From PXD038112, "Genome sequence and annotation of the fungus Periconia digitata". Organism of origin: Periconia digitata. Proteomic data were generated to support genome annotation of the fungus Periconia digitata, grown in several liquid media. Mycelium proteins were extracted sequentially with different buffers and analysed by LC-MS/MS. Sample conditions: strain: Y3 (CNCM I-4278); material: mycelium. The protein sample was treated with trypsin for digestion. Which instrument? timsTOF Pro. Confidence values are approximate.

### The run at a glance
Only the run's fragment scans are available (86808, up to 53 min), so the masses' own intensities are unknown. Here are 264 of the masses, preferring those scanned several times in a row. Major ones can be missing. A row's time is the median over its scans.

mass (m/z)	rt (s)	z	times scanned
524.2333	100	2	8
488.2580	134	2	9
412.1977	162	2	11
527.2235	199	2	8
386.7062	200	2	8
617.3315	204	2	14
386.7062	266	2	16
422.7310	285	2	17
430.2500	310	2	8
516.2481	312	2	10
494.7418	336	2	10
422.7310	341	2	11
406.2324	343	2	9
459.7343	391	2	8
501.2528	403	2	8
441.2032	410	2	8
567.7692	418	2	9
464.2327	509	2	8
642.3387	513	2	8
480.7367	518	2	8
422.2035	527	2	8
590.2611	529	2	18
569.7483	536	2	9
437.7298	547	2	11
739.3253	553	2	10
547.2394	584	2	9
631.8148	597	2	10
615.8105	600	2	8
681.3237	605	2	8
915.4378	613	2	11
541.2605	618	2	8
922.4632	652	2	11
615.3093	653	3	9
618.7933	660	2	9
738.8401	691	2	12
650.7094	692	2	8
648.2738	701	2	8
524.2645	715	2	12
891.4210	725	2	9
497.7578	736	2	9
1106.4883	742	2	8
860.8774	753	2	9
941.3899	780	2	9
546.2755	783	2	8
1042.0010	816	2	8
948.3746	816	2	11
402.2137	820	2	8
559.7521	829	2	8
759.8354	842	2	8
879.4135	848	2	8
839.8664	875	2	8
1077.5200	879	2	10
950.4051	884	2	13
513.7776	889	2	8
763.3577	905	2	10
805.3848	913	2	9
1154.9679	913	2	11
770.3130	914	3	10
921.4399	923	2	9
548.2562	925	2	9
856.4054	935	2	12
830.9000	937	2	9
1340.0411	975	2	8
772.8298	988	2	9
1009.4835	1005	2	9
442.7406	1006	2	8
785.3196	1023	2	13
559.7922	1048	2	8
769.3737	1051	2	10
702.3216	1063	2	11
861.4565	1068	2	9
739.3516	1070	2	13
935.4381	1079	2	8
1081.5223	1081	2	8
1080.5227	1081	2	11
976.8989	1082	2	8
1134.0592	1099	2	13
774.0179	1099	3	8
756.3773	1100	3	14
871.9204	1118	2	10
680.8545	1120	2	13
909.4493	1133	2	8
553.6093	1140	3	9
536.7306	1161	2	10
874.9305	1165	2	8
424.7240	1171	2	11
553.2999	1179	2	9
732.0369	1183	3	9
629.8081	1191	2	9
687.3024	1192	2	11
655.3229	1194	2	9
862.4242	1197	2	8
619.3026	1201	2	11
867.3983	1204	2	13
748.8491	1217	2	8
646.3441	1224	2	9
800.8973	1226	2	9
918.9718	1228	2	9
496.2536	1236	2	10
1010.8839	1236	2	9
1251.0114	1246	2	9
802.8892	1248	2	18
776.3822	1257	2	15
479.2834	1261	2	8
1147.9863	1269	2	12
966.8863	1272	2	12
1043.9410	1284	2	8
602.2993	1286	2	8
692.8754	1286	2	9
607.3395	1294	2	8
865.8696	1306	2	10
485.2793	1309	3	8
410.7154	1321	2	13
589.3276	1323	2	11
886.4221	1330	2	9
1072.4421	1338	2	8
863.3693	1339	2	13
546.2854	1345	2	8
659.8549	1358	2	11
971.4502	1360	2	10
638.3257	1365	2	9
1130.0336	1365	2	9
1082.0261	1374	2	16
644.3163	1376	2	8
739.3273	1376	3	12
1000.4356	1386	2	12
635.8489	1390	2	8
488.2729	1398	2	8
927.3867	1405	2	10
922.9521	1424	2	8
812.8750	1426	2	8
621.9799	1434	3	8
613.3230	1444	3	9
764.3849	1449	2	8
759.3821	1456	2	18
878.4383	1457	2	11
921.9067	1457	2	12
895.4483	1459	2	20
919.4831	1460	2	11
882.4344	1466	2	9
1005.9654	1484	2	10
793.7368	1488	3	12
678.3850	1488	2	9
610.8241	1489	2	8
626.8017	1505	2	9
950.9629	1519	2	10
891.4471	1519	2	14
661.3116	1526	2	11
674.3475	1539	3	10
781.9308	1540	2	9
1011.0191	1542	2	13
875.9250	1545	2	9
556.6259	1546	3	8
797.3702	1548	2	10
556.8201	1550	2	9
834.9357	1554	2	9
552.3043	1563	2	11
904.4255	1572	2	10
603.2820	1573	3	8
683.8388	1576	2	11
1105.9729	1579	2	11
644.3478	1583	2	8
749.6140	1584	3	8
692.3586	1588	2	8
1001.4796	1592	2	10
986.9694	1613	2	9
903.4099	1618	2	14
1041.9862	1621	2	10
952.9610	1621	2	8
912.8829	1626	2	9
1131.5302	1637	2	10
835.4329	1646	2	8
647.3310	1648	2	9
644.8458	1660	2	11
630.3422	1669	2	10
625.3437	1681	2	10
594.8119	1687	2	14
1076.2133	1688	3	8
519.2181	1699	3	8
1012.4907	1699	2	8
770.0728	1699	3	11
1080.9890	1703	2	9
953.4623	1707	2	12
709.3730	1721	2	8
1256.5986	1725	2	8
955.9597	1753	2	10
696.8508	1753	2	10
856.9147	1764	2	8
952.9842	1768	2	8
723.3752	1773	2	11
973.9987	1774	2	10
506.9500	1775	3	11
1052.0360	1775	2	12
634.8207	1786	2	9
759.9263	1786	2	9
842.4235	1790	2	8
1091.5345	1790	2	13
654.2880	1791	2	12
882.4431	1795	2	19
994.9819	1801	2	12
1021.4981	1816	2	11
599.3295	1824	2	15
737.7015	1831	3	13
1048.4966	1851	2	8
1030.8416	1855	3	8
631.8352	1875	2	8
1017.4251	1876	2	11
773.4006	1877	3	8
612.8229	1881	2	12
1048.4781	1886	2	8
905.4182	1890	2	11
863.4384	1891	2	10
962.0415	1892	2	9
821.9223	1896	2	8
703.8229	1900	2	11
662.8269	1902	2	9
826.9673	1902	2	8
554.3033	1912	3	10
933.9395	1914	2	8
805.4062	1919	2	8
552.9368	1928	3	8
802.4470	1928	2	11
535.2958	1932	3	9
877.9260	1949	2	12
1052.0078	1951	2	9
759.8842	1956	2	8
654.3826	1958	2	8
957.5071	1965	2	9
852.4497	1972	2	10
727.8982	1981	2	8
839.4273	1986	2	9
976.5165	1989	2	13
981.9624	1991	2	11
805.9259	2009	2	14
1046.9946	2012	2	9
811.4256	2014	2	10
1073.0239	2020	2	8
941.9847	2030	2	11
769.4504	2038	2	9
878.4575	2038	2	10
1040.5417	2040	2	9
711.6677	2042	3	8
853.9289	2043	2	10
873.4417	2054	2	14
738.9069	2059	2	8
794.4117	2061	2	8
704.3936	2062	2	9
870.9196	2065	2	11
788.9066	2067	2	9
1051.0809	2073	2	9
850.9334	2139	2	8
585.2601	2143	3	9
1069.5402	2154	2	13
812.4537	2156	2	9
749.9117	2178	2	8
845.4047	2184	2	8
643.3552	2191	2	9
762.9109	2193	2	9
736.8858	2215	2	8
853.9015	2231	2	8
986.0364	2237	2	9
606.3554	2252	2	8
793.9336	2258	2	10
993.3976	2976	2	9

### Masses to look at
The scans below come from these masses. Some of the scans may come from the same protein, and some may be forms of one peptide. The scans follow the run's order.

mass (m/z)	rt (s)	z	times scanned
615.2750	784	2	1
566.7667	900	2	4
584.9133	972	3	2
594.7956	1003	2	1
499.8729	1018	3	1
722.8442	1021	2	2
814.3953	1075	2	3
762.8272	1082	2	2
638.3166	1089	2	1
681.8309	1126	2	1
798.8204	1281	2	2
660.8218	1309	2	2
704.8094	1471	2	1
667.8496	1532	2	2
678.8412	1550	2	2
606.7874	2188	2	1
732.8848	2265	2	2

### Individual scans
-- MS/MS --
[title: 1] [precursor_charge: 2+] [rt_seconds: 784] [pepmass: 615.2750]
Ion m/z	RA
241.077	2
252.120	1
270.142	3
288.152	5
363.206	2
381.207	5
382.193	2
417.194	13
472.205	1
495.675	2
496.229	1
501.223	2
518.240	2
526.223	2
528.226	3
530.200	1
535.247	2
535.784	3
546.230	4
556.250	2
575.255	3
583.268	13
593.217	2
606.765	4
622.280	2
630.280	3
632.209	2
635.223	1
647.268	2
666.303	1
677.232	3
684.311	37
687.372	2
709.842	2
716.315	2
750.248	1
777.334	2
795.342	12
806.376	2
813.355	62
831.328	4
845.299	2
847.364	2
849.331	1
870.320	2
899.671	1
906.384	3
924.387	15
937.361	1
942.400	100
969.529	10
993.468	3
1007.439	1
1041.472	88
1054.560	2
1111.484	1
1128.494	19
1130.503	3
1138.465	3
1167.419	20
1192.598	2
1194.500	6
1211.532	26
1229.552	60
Best hit: TSVEETSDSFK
Certainty: secure
Lower-ranked matches: -
Ions assigned:
942.400 y8
1041.472 y9
813.355 y7
684.311 y6
1128.494 y10
924.387 y8-H2O
583.268 y5
417.194 b4
795.342 y7-H2O
288.152 b3
381.207 y3
831.328 b8-H2O
546.230 b5
606.765 precursor-NH3++
270.142 b3-H2O
528.226 b5-H2O
363.206 y3-H2O
716.315 b7-H2O
518.240 a5
666.303 y6-H2O
849.331 b8
496.229 y4
1111.484 y10-NH3

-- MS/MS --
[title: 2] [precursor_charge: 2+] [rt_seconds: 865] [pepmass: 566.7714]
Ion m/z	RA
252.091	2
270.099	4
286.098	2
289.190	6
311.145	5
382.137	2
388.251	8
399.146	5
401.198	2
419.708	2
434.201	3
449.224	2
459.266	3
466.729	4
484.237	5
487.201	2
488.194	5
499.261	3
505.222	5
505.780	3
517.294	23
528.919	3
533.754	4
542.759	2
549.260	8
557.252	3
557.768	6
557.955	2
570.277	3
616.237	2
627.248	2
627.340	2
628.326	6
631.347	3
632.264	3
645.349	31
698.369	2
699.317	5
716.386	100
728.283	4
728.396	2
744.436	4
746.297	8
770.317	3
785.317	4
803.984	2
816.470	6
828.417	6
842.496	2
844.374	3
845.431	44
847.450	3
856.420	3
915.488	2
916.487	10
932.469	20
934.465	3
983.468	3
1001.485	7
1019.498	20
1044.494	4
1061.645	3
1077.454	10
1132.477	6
Best hit: [+42.0106]-ASSEAQEVAAK
Certainty: secure
Lower-ranked matches: -
Ions assigned:
716.386 y7
845.431 y8
645.349 y6
517.294 y5
932.469 y9
1019.498 y10
388.251 y4
1001.485 y10-H2O
557.768 precursor-H2O++
628.326 y6-NH3
289.190 y3
828.417 y8-NH3
488.194 b5
399.146 b4-H2O
466.729 y9++
728.283 b7-NH3
844.374 b8
698.369 y7-H2O
627.340 y6-H2O

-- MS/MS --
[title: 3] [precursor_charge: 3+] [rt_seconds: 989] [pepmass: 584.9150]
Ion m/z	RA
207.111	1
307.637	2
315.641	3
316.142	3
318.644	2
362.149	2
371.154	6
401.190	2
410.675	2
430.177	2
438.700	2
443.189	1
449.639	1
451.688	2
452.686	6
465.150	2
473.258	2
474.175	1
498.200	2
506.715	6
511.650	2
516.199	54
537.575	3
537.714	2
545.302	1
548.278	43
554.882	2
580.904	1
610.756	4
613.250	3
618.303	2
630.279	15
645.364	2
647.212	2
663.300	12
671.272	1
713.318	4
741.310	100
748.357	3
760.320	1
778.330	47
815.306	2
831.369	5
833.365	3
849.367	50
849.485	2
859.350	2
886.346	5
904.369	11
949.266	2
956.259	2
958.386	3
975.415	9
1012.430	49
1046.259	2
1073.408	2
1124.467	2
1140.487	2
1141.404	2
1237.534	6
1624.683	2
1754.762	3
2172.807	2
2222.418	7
Best hit: REDDPQYADDPEFR
Certainty: secure
Lower-ranked matches: -
Ions assigned:
741.310 b6
516.199 b4
849.367 y7
1012.430 y8
778.330 y6
548.278 y4
663.300 y5
904.369 b7
975.415 b8
1237.534 y10
506.715 y8++
452.686 b7++
371.154 b6++
610.756 y10-NH3++
713.318 a6
958.386 b8-NH3
613.250 b5
362.149 b6-H2O++
1140.487 y9
1073.408 b9-NH3
498.200 y8-NH3++
760.320 y6-H2O

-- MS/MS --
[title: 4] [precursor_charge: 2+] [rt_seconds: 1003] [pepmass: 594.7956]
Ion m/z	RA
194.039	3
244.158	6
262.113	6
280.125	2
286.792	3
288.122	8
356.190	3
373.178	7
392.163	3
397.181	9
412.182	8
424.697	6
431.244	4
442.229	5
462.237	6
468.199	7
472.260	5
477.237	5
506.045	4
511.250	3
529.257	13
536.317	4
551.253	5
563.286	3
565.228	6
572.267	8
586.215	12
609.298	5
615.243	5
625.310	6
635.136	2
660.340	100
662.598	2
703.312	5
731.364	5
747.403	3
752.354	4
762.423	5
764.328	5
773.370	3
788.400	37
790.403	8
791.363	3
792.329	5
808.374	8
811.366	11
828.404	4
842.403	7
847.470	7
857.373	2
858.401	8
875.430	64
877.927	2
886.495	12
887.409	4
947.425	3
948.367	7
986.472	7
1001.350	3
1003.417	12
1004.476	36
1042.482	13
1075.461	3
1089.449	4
Best hit: ALESQPTTWR
Certainty: secure
Lower-ranked matches: -
Ions assigned:
660.340 y5
875.430 y7
788.400 y6
1004.476 y8
529.257 b5
858.401 y7-NH3
986.472 y8-H2O
462.237 y3
828.404 b8
511.250 b5-H2O
563.286 y4

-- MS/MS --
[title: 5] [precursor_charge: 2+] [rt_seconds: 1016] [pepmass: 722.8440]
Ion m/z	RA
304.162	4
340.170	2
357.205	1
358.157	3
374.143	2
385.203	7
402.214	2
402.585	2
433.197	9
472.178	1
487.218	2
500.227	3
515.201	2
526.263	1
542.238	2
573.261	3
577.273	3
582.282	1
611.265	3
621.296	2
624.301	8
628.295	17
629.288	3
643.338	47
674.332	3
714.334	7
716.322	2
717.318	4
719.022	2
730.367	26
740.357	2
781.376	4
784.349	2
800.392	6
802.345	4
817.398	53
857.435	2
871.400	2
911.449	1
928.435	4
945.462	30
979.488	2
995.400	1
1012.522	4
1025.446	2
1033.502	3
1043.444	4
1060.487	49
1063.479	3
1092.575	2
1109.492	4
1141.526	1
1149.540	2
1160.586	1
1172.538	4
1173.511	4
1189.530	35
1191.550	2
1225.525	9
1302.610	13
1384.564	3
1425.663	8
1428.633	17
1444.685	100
Best hit: AALEDQSSPIEER
Certainty: secure
Lower-ranked matches: -
Ions assigned:
1444.685 precursor
817.398 y7
1060.487 y9
643.338 y5
1189.530 y10
945.462 y8
730.367 y6
628.295 b6
1302.610 y11
433.197 y3
714.334 precursor-NH3++
385.203 b4
800.392 y7-NH3
304.162 y2
802.345 b8
928.435 y8-NH3
1043.444 y9-NH3
500.227 b5
611.265 b6-NH3
358.157 internal LED
784.349 b8-H2O
1141.526 b11

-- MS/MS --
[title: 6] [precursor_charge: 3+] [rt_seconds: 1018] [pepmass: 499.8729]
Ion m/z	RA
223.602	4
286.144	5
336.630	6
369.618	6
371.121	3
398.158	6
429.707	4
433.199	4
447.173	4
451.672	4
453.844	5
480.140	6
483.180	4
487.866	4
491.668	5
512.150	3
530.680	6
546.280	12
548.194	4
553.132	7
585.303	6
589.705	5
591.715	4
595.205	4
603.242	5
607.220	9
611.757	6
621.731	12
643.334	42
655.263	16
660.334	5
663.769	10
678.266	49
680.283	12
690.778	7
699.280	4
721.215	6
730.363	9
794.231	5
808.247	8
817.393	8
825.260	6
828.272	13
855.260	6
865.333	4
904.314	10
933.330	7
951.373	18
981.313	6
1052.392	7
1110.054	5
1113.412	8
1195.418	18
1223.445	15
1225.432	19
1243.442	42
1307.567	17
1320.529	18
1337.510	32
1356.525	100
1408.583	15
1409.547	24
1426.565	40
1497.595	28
Against scan 5, this peptide measures about 52.92 Da heavier. The peaks in common include that scan's y3, y5, y6 and y7. Moved by the same mass: scan 5's b8 to 855.260, y9 to 1113.412.
Best hit: AALEDQSSPIEER plus an iron(III) ion in place of three protons (+52.911 Da), site not determined
Certainty: probable
Lower-ranked matches: -
Ions assigned:
678.266 y11++
643.334 y5
1426.565 y12
1337.510 y11-H2O
1497.595 precursor
1409.547 y12-NH3
1225.432 y10-NH3
621.731 y10++
546.280 y4
730.363 y6
1113.412 y9
817.393 y7
553.132 b5
855.260 b8
286.144 y2-H2O
548.194 y9-H2O++
433.199 y3

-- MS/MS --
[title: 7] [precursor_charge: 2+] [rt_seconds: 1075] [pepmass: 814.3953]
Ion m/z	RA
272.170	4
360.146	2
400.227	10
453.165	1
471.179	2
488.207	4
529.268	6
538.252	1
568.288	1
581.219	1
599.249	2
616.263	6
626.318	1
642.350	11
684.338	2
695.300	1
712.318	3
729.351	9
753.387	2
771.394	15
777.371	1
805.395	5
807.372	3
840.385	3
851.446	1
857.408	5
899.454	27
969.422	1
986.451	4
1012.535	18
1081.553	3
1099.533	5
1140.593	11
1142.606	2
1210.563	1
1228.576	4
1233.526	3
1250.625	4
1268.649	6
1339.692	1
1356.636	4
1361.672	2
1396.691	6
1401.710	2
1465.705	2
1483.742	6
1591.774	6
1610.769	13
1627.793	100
Best hit: GSSQQQLQELEQPR
Certainty: secure
Lower-ranked matches: -
Ions assigned:
1627.793 precursor
899.454 y7
1012.535 y8
771.394 y6
1140.593 y9
642.350 y5
400.227 y3
729.351 b7
1483.742 y12
1268.649 y10
1396.691 y11
616.263 b6
529.268 y4
805.395 precursor-H2O++
857.408 b8
1099.533 b10
986.451 b9
488.207 b5
1228.576 b11
272.170 y2
1356.636 b12
1250.625 y10-H2O
712.318 b7-NH3
840.385 b8-NH3
360.146 b4
753.387 y6-H2O
471.179 b5-NH3
969.422 b9-NH3
626.318 y10-NH3++
1210.563 b11-H2O
777.371 y13-NH3++

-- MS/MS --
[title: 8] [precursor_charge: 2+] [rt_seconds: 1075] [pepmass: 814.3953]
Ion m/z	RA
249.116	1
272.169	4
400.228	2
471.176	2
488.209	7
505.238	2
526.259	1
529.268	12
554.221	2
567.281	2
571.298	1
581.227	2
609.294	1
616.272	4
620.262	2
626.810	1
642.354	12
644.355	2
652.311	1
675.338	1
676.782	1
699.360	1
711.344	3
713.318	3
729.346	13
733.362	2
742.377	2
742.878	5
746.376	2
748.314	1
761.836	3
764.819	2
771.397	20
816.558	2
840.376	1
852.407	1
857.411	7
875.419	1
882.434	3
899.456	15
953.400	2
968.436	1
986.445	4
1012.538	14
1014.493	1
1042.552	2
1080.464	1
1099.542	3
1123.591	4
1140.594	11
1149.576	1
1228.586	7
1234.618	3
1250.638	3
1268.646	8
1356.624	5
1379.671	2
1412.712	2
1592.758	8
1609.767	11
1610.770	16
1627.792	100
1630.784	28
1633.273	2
Same precursor as scan 7 and at about the same time. Recurring here: that scan's y3, y4, y5, y6, y7, y8, y9 and y10.
Best hit: GSSQQQLQELEQPR
Certainty: secure
Lower-ranked matches: -
Ions assigned:
1627.792 precursor
771.397 y6
899.456 y7
1012.538 y8
729.346 b7
642.354 y5
529.268 y4
1140.594 y9
1268.646 y10
488.209 b5
1228.586 b11
857.411 b8
1356.624 b12
272.169 y2
1123.591 y9-NH3
986.445 b9
616.272 b6
1099.542 b10
711.344 b7-H2O
1250.638 y10-H2O
882.434 y7-NH3
400.228 y3
471.176 b5-NH3
1379.671 y11-NH3
742.377 y12++
733.362 y12-H2O++
840.376 b8-NH3
968.436 b9-H2O

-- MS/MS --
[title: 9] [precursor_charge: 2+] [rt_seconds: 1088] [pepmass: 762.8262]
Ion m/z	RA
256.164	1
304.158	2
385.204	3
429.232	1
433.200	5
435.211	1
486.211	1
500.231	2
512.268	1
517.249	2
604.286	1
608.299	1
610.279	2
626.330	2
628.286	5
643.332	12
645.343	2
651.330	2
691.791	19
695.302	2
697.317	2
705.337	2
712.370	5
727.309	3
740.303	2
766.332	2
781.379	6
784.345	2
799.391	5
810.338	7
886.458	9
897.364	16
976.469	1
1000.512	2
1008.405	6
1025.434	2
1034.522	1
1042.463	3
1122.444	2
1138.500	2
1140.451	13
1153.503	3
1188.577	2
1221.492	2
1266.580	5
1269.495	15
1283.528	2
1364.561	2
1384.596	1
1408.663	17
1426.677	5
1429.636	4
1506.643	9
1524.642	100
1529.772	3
Relative to scan 5, this peptide measures about 79.96 Da heavier. Shared peaks include scan 5's b4, b5, b6, y2, y3 and y5. Moved by the same mass: that scan's b11 to 1221.492, y6 to 810.338, y7 to 897.364, y8 to 1025.434, y9 to 1140.451.
Best hit: AALEDQSS[+79.9663]PIEER
Certainty: secure
Lower-ranked matches: -
Ions assigned:
1524.642 precursor
691.791 y11++
897.364 y7
1269.495 y10
1140.451 y9
643.332 y5
810.338 y6
1008.405 y8-NH3
433.200 y3
799.391 y7-H3PO4
628.286 b6
385.204 b4
1042.463 y9-H3PO4
727.309 y12++
784.345 b8-H3PO4
500.231 b5
610.279 b6-H2O
1364.561 y11-H2O
1221.492 b11
1122.444 y9-H2O
697.317 b7-H2O
1025.434 y8
304.158 y2
256.164 b3

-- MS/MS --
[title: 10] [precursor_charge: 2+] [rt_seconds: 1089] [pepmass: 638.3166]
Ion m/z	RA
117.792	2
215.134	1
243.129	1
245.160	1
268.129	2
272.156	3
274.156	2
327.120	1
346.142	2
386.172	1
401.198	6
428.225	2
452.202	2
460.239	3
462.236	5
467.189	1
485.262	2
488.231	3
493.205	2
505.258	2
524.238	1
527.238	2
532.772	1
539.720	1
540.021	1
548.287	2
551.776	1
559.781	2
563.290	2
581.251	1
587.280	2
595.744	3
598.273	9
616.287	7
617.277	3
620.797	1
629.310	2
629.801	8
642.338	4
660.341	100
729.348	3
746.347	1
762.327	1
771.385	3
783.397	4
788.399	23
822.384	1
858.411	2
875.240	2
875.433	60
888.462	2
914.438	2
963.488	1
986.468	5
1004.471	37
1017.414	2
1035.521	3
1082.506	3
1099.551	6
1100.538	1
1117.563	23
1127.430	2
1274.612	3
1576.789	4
Compared with scan 4, the neutral mass is about 87.04 Da heavier. Recurring here: scan 4's y3, y4, y5, y6, y7 and y8. Shifted by that mass: scan 4's b5 to 616.287 (b6 here).
Best hit: SALESQPTTWR
Certainty: secure
Lower-ranked matches: -
Ions assigned:
660.341 y5
875.433 y7
1004.471 y8
1117.563 y9
788.399 y6
598.273 b6-H2O
629.801 precursor-NH3++
616.287 b6
401.198 b4
1099.551 y9-H2O
462.236 y3
986.468 y8-H2O
642.338 y5-H2O
272.156 b3
460.239 a5
488.231 b5
629.310 precursor-H2O++
563.290 y4
858.411 y7-NH3
1100.538 y9-NH3

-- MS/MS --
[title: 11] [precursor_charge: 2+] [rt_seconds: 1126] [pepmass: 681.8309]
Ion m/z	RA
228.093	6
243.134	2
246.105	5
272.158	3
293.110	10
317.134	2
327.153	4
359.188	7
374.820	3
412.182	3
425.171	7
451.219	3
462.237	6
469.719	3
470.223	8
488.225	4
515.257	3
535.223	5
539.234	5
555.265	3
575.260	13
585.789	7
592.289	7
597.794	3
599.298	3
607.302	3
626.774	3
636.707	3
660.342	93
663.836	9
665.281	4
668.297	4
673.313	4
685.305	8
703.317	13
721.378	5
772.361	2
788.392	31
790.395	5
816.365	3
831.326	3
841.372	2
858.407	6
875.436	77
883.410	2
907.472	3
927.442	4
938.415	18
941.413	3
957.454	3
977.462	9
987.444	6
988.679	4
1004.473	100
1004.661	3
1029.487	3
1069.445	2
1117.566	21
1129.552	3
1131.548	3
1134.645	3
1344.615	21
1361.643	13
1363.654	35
Compared with scan 10, the neutral mass is about 87.03 Da heavier. Shared peaks include that scan's y3, y5, y6, y7, y8 and y9. Moved by the same mass: scan 10's b3 to 359.188 (b4 here), b4 to 488.225 (b5 here), b5 to 575.260 (b6 here), b6 to 703.317 (b7 here).
Best hit: SSALESQPTTWR
Certainty: secure
Lower-ranked matches: -
Ions assigned:
1004.473 y8
660.342 y5
875.436 y7
788.392 y6
1117.566 y9
703.317 b7
575.260 b6
685.305 b7-H2O
470.223 b5-H2O
359.188 b4
585.789 y10-H2O++
462.237 y3
858.407 y7-NH3
228.093 b3-H2O
987.444 y8-NH3
246.105 b3
673.313 precursor-NH3++
488.225 b5
272.158 internal SAL
883.410 b9-H2O

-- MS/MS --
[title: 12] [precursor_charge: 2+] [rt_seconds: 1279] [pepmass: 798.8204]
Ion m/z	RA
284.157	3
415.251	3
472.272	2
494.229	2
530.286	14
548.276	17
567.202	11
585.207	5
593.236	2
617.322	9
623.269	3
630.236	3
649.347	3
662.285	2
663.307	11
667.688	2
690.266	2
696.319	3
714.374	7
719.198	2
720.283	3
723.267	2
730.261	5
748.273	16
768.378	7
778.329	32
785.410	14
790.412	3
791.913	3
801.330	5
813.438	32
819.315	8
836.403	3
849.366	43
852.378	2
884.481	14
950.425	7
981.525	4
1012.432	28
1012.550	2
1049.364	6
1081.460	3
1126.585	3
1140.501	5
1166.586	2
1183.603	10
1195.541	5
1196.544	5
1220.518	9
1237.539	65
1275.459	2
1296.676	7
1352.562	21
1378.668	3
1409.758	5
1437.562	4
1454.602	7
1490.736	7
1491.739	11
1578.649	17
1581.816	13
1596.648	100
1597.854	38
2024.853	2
Relative to scan 3, this peptide measures about 156.10 Da lighter. Recurring here: that scan's y4, y5, y6, y7, y8, y9 and y10. Moved by the same mass: scan 3's b6 to 585.207 (b5 here), b7 to 748.273 (b6 here), b8 to 819.315 (b7 here).
Best hit: EDDPQYADDPEFR
Certainty: secure
Lower-ranked matches: -
Ions assigned:
1237.539 y10
849.366 y7
778.329 y6
1012.432 y8
1352.562 y11
548.276 y4
748.273 b6
567.202 b5-H2O
663.307 y5
1220.518 y10-NH3
819.315 b7
1049.364 b9
730.261 b6-H2O
585.207 b5
1140.501 y9
720.283 a6
1275.459 b11
690.266 internal PQYADD
Likely interfering peptide: STLLGNQAPVSPTANK (2+), giving b4 415.251, b5 472.272, y5 530.286, y6 617.322, b7 714.374, b8 785.410, y8 813.438, y9 884.481, b10 981.525, y12 1183.603, y13 1296.676, y14 1409.758

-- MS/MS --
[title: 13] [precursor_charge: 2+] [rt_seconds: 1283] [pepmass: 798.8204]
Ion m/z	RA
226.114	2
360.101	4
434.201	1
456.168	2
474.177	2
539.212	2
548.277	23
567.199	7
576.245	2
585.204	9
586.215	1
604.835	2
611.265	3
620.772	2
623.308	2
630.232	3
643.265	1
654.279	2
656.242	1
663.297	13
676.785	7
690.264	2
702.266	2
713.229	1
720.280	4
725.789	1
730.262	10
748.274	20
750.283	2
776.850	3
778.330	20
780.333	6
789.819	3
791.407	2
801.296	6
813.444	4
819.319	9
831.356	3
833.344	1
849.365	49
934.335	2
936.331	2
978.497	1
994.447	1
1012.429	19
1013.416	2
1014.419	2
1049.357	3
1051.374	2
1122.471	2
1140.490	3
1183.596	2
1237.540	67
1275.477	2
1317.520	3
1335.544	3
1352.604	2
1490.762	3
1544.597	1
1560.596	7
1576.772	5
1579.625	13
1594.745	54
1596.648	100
Same precursor as scan 12 and at about the same time. The peaks in common include that scan's b9, y4, y5, y6, y7, y8, y9 and y10.
Best hit: EDDPQYADDPEFR
Certainty: secure
Lower-ranked matches: -
Ions assigned:
1237.540 y10
849.365 y7
548.277 y4
748.274 b6
778.330 y6
1012.429 y8
663.297 y5
730.262 b6-H2O
585.204 b5
819.319 b7
567.199 b5-H2O
676.785 y11++
801.296 b7-H2O
360.101 b3
720.280 a6
1140.490 y9
831.356 y7-H2O
1335.544 y11-NH3
789.819 precursor-H2O++
1049.357 b9
690.264 internal PQYADD
1122.471 y9-H2O
456.168 internal DDPQ
934.335 b8
434.201 y3-NH3
725.789 y12-NH3++

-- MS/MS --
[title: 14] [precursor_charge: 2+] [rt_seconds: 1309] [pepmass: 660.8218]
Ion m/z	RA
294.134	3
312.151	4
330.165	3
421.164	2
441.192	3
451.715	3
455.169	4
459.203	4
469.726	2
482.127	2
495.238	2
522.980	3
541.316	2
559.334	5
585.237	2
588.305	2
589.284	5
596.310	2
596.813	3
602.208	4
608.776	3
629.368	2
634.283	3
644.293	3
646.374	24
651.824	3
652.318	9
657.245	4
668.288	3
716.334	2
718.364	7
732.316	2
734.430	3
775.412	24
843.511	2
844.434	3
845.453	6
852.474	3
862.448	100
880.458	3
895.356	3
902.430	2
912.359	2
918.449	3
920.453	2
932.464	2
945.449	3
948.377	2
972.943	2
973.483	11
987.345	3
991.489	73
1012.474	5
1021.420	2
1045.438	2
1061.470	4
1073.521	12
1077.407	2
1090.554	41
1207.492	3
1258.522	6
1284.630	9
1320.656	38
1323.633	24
Best hit: ETVESESDAILK
Certainty: secure
Lower-ranked matches: -
Ions assigned:
862.448 y8
991.489 y9
1090.554 y10
646.374 y6
775.412 y7
1073.521 y10-NH3
973.483 y9-H2O
652.318 precursor-NH3++
559.334 y5
459.203 b4
312.151 b3-H2O
1061.470 b10
441.192 b4-H2O
844.434 y8-H2O
651.824 precursor-H2O++
330.165 b3
948.377 b9
596.310 y11++

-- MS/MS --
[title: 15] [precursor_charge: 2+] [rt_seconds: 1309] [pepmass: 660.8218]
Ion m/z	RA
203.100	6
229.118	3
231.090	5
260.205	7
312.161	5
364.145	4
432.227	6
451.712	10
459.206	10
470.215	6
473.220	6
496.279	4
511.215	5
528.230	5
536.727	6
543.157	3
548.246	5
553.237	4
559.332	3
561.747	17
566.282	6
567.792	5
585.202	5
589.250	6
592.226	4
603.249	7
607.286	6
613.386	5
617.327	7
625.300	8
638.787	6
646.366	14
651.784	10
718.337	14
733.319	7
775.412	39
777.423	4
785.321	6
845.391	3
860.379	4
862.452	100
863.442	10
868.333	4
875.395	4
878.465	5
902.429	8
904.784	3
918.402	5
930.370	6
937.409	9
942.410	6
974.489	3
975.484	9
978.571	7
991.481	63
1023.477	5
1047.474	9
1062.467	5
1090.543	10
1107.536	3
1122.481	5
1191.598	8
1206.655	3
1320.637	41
The same precursor as scan 14 and at about the same time. The peaks in common include that scan's b4, y5, y6, y7, y8, y9 and y10.
Best hit: ETVESESDAILK
Certainty: secure
Lower-ranked matches: -
Ions assigned:
862.452 y8
991.481 y9
1320.637 precursor
775.412 y7
646.366 y6
459.206 b4
1090.543 y10
1191.598 y11
930.370 b9-H2O
203.100 a2
312.161 b3-H2O
528.230 b5-H2O
229.118 internal VE
559.332 y5

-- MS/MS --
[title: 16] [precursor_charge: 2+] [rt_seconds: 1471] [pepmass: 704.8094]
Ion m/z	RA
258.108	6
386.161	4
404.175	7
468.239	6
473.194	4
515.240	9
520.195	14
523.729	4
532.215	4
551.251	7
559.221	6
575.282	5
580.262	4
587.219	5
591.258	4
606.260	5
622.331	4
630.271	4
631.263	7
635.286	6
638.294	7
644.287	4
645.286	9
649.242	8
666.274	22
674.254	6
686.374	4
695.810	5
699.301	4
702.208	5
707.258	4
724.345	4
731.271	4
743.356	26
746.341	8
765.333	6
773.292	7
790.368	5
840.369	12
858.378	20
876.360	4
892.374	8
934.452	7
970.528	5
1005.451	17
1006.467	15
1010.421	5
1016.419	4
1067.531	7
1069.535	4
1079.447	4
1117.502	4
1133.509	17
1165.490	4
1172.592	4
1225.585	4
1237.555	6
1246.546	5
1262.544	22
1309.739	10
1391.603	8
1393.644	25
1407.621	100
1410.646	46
Best hit: LASQDEVDFQEQ
Certainty: secure
Lower-ranked matches: -
Ions assigned:
743.356 b7
666.274 y5
1262.544 b11
858.378 b8
1133.509 b10
1005.451 b9
840.369 b8-H2O
515.240 b5
649.242 y5-NH3
404.175 y3
551.251 y4
765.333 y6
258.108 y2-H2O
695.810 precursor-H2O++
876.360 y7-H2O
644.287 b6
386.161 y3-H2O

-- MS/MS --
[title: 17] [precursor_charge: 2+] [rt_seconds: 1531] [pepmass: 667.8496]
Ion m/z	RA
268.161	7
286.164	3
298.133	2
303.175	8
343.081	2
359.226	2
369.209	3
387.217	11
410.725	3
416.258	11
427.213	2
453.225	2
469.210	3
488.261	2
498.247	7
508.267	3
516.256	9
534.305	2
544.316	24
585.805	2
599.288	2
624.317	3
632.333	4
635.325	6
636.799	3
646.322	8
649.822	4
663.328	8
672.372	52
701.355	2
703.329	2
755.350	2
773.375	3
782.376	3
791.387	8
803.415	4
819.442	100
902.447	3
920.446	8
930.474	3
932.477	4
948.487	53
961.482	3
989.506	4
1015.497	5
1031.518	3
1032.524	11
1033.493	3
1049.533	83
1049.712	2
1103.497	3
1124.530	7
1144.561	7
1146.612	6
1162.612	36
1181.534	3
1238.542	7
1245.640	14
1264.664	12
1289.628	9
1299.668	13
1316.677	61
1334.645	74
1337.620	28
Best hit: ATLTEFQQLQR
Certainty: secure
Lower-ranked matches: -
Ions assigned:
819.442 y6
1049.533 y8
948.487 y7
672.372 y5
1162.612 y9
544.316 y4
1245.640 y10-H2O
1032.524 b9
416.258 y3
387.217 b4
516.256 b5
791.387 b7
663.328 b6
303.175 y2
268.161 b3-H2O
498.247 b5-H2O
1015.497 b9-NH3
632.333 y10++
369.209 b4-H2O
1031.518 y8-H2O
930.474 y7-H2O
773.375 b7-H2O
359.226 a4

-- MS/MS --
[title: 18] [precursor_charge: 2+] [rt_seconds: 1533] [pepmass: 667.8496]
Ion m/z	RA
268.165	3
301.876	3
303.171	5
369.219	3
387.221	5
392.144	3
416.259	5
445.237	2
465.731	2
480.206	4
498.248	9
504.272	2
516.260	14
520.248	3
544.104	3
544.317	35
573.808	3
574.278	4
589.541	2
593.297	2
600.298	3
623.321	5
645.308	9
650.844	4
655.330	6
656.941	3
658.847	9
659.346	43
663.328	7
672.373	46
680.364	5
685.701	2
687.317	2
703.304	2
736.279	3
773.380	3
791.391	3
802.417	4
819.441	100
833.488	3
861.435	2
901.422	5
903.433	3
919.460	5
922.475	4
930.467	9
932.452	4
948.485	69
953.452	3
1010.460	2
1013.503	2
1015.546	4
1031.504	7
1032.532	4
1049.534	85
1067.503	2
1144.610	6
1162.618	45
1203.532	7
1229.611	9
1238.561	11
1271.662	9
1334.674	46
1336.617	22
The same precursor as scan 17 and at about the same time. Shared peaks include that scan's y2, y3, y4, y5, y6, y7, y8 and y9.
Best hit: ATLTEFQQLQR
Certainty: secure
Lower-ranked matches: -
Ions assigned:
819.441 y6
1049.534 y8
948.485 y7
672.373 y5
1162.618 y9
659.346 precursor-NH3++
544.317 y4
516.260 b5
658.847 precursor-H2O++
930.467 y7-H2O
498.248 b5-H2O
663.328 b6
1031.504 y8-H2O
1144.610 y9-H2O
623.321 y10-H2O++
901.422 b8-H2O
387.221 b4
303.171 y2
919.460 b8
416.259 y3
802.417 y6-NH3
1032.532 b9
791.391 b7
773.380 b7-H2O
268.165 b3-H2O

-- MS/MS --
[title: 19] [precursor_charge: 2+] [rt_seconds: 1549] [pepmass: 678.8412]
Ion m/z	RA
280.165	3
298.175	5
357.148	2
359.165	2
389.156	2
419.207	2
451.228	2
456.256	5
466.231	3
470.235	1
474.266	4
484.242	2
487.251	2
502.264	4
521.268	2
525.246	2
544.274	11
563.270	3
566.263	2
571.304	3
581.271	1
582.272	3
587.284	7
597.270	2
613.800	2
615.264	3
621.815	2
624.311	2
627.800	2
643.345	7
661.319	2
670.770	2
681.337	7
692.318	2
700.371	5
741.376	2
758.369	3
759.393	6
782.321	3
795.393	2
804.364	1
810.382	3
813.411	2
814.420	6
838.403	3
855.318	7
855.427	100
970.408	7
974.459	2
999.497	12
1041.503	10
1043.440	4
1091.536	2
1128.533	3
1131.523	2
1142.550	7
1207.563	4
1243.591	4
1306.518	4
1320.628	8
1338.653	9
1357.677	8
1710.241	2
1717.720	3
Best hit: LTTWPDVGPSQR
Certainty: secure
Lower-ranked matches: -
Ions assigned:
855.427 y8
544.274 y5
1041.503 y9
643.345 y6
1142.550 y10
298.175 b3-H2O
1243.591 y11
474.266 a4
502.264 b4
563.270 y10-NH3++
758.369 y7
838.403 y8-NH3
813.411 b7
521.268 y9++
419.207 y8-H2O++
484.242 b4-H2O
613.800 y11-NH3++
487.251 y4
795.393 b7-H2O
470.235 y4-NH3

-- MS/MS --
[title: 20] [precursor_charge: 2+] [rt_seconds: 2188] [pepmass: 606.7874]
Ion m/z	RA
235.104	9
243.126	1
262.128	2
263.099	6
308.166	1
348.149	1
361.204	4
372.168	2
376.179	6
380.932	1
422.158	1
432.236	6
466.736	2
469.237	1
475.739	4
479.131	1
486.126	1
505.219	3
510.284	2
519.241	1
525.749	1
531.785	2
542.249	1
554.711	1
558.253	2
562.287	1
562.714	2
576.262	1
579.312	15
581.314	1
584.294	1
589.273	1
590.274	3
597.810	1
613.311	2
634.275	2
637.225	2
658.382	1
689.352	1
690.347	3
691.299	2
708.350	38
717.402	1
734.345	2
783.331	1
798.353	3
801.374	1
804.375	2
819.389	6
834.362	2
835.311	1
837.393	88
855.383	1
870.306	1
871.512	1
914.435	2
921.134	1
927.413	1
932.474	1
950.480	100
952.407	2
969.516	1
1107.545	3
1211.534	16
Best hit: DFLEEFAVDK
Certainty: secure
Lower-ranked matches: -
Ions assigned:
950.480 y8
837.393 y7
708.350 y6
579.312 y5
235.104 a2
263.099 b2
432.236 y4
819.389 y7-H2O
376.179 b3
475.739 y8++
361.204 y3
690.347 y6-H2O
505.219 b4
634.275 b5
466.736 y8-H2O++
834.362 b7-H2O
519.241 internal FLEE
932.474 y8-H2O
562.287 y5-NH3

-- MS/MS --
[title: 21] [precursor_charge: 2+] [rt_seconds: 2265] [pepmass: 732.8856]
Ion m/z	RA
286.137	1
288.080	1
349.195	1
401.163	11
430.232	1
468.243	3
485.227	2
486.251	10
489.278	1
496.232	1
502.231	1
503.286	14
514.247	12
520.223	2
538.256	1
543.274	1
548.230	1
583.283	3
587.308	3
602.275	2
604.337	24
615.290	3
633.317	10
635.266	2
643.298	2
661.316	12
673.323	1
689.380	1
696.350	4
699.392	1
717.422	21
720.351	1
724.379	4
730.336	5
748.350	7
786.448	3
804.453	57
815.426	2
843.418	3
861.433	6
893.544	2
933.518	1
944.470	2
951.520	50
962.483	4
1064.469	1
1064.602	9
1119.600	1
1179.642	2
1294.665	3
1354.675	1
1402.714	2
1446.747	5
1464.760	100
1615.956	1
Best hit: LGDDLFSLTGSIAR
Certainty: secure
Lower-ranked matches: -
Ions assigned:
1464.760 precursor
804.453 y8
951.520 y9
604.337 y6
717.422 y7
503.286 y5
514.247 b5
661.316 b6
401.163 b4
486.251 a5
633.317 a6
1064.602 y10
748.350 b7
861.433 b8
730.336 b7-H2O
724.379 precursor-NH3++
962.483 b9
587.308 y6-NH3
1294.665 y12
843.418 b8-H2O
786.448 y8-H2O
643.298 b6-H2O
944.470 b9-H2O
1179.642 y11
286.137 b3
496.232 b5-H2O
288.080 internal GDD
933.518 y9-H2O
720.351 a7

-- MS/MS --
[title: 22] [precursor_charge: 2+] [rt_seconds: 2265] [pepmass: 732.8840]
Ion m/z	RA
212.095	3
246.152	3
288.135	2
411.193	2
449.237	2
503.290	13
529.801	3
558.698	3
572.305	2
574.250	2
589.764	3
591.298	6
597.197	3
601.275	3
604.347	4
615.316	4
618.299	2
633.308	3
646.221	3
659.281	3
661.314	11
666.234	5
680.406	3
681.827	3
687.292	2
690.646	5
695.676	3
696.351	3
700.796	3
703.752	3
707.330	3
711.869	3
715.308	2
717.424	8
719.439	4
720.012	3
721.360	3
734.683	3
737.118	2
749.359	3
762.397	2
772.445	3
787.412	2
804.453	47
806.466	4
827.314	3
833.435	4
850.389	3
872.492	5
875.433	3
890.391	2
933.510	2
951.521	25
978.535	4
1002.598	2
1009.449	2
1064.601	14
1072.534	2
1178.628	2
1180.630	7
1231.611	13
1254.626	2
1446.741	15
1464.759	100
The same precursor as scan 21 and at about the same time. Recurring here: that scan's b6, y5, y7, y8, y9 and y10.
Best hit: LGDDLFSLTGSIAR
Certainty: secure
Lower-ranked matches: -
Ions assigned:
1464.759 precursor
804.453 y8
951.521 y9
1064.601 y10
503.290 y5
661.314 b6
717.424 y7
246.152 y2
449.237 internal FSLT
933.510 y9-H2O

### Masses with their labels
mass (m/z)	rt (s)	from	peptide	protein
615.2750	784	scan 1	TSVEETSDSFK	t-SNARE coiled-coil homology domain-containing protein (A0A9W4XNA1)
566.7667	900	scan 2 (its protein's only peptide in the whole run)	[+42.0106]-ASSEAQEVAAK	DUF2470 domain-containing protein (A0A9W4U6D2) (rests on one peptide)
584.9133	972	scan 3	REDDPQYADDPEFR	t-SNARE coiled-coil homology domain-containing protein (A0A9W4XNA1)
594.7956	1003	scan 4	ALESQPTTWR	t-SNARE coiled-coil homology domain-containing protein (A0A9W4XNA1)
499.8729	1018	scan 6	AALEDQSSPIEER, carrying an iron(III) ion in place of three protons (+52.911 Da) at an undetermined site	t-SNARE coiled-coil homology domain-containing protein (A0A9W4XNA1)
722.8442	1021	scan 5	AALEDQSSPIEER	t-SNARE coiled-coil homology domain-containing protein (A0A9W4XNA1)
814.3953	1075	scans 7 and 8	GSSQQQLQELEQPR	t-SNARE coiled-coil homology domain-containing protein (A0A9W4XNA1)
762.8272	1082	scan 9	AALEDQSS[+79.9663]PIEER	t-SNARE coiled-coil homology domain-containing protein (A0A9W4XNA1)
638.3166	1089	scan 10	SALESQPTTWR	t-SNARE coiled-coil homology domain-containing protein (A0A9W4XNA1)
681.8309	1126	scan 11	SSALESQPTTWR	t-SNARE coiled-coil homology domain-containing protein (A0A9W4XNA1)
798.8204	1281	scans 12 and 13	EDDPQYADDPEFR	t-SNARE coiled-coil homology domain-containing protein (A0A9W4XNA1)
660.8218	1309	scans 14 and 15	ETVESESDAILK	Diphthine methyl ester synthase (A0A9W4UG55)
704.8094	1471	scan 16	LASQDEVDFQEQ	t-SNARE coiled-coil homology domain-containing protein (A0A9W4XNA1)
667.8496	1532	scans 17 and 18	ATLTEFQQLQR	t-SNARE coiled-coil homology domain-containing protein (A0A9W4XNA1)
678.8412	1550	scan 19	LTTWPDVGPSQR	t-SNARE coiled-coil homology domain-containing protein (A0A9W4XNA1)
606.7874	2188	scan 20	DFLEEFAVDK	Diphthine methyl ester synthase (A0A9W4UG55)
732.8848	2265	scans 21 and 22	LGDDLFSLTGSIAR	t-SNARE coiled-coil homology domain-containing protein (A0A9W4XNA1)

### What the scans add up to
- Scans 1, 3, 4, 5, 6, 7, 8, 9, 10, 11, 12, 13, 16, 17, 18, 19, 21 and 22: 12 peptides of t-SNARE coiled-coil homology domain-containing protein (PDIGIT_LOCUS11336, A0A9W4XNA1). These scans cover residues 6-31, 37-50, 73-83, 92-103, 115-125, 140-152 and 154-179 of its 272 residues.
- Scans 14, 15 and 20: 2 peptides of Diphthine methyl ester synthase (PDIGIT_LOCUS8186, A0A9W4UG55). These scans cover residues 126-137 and 329-338 of its 353 residues.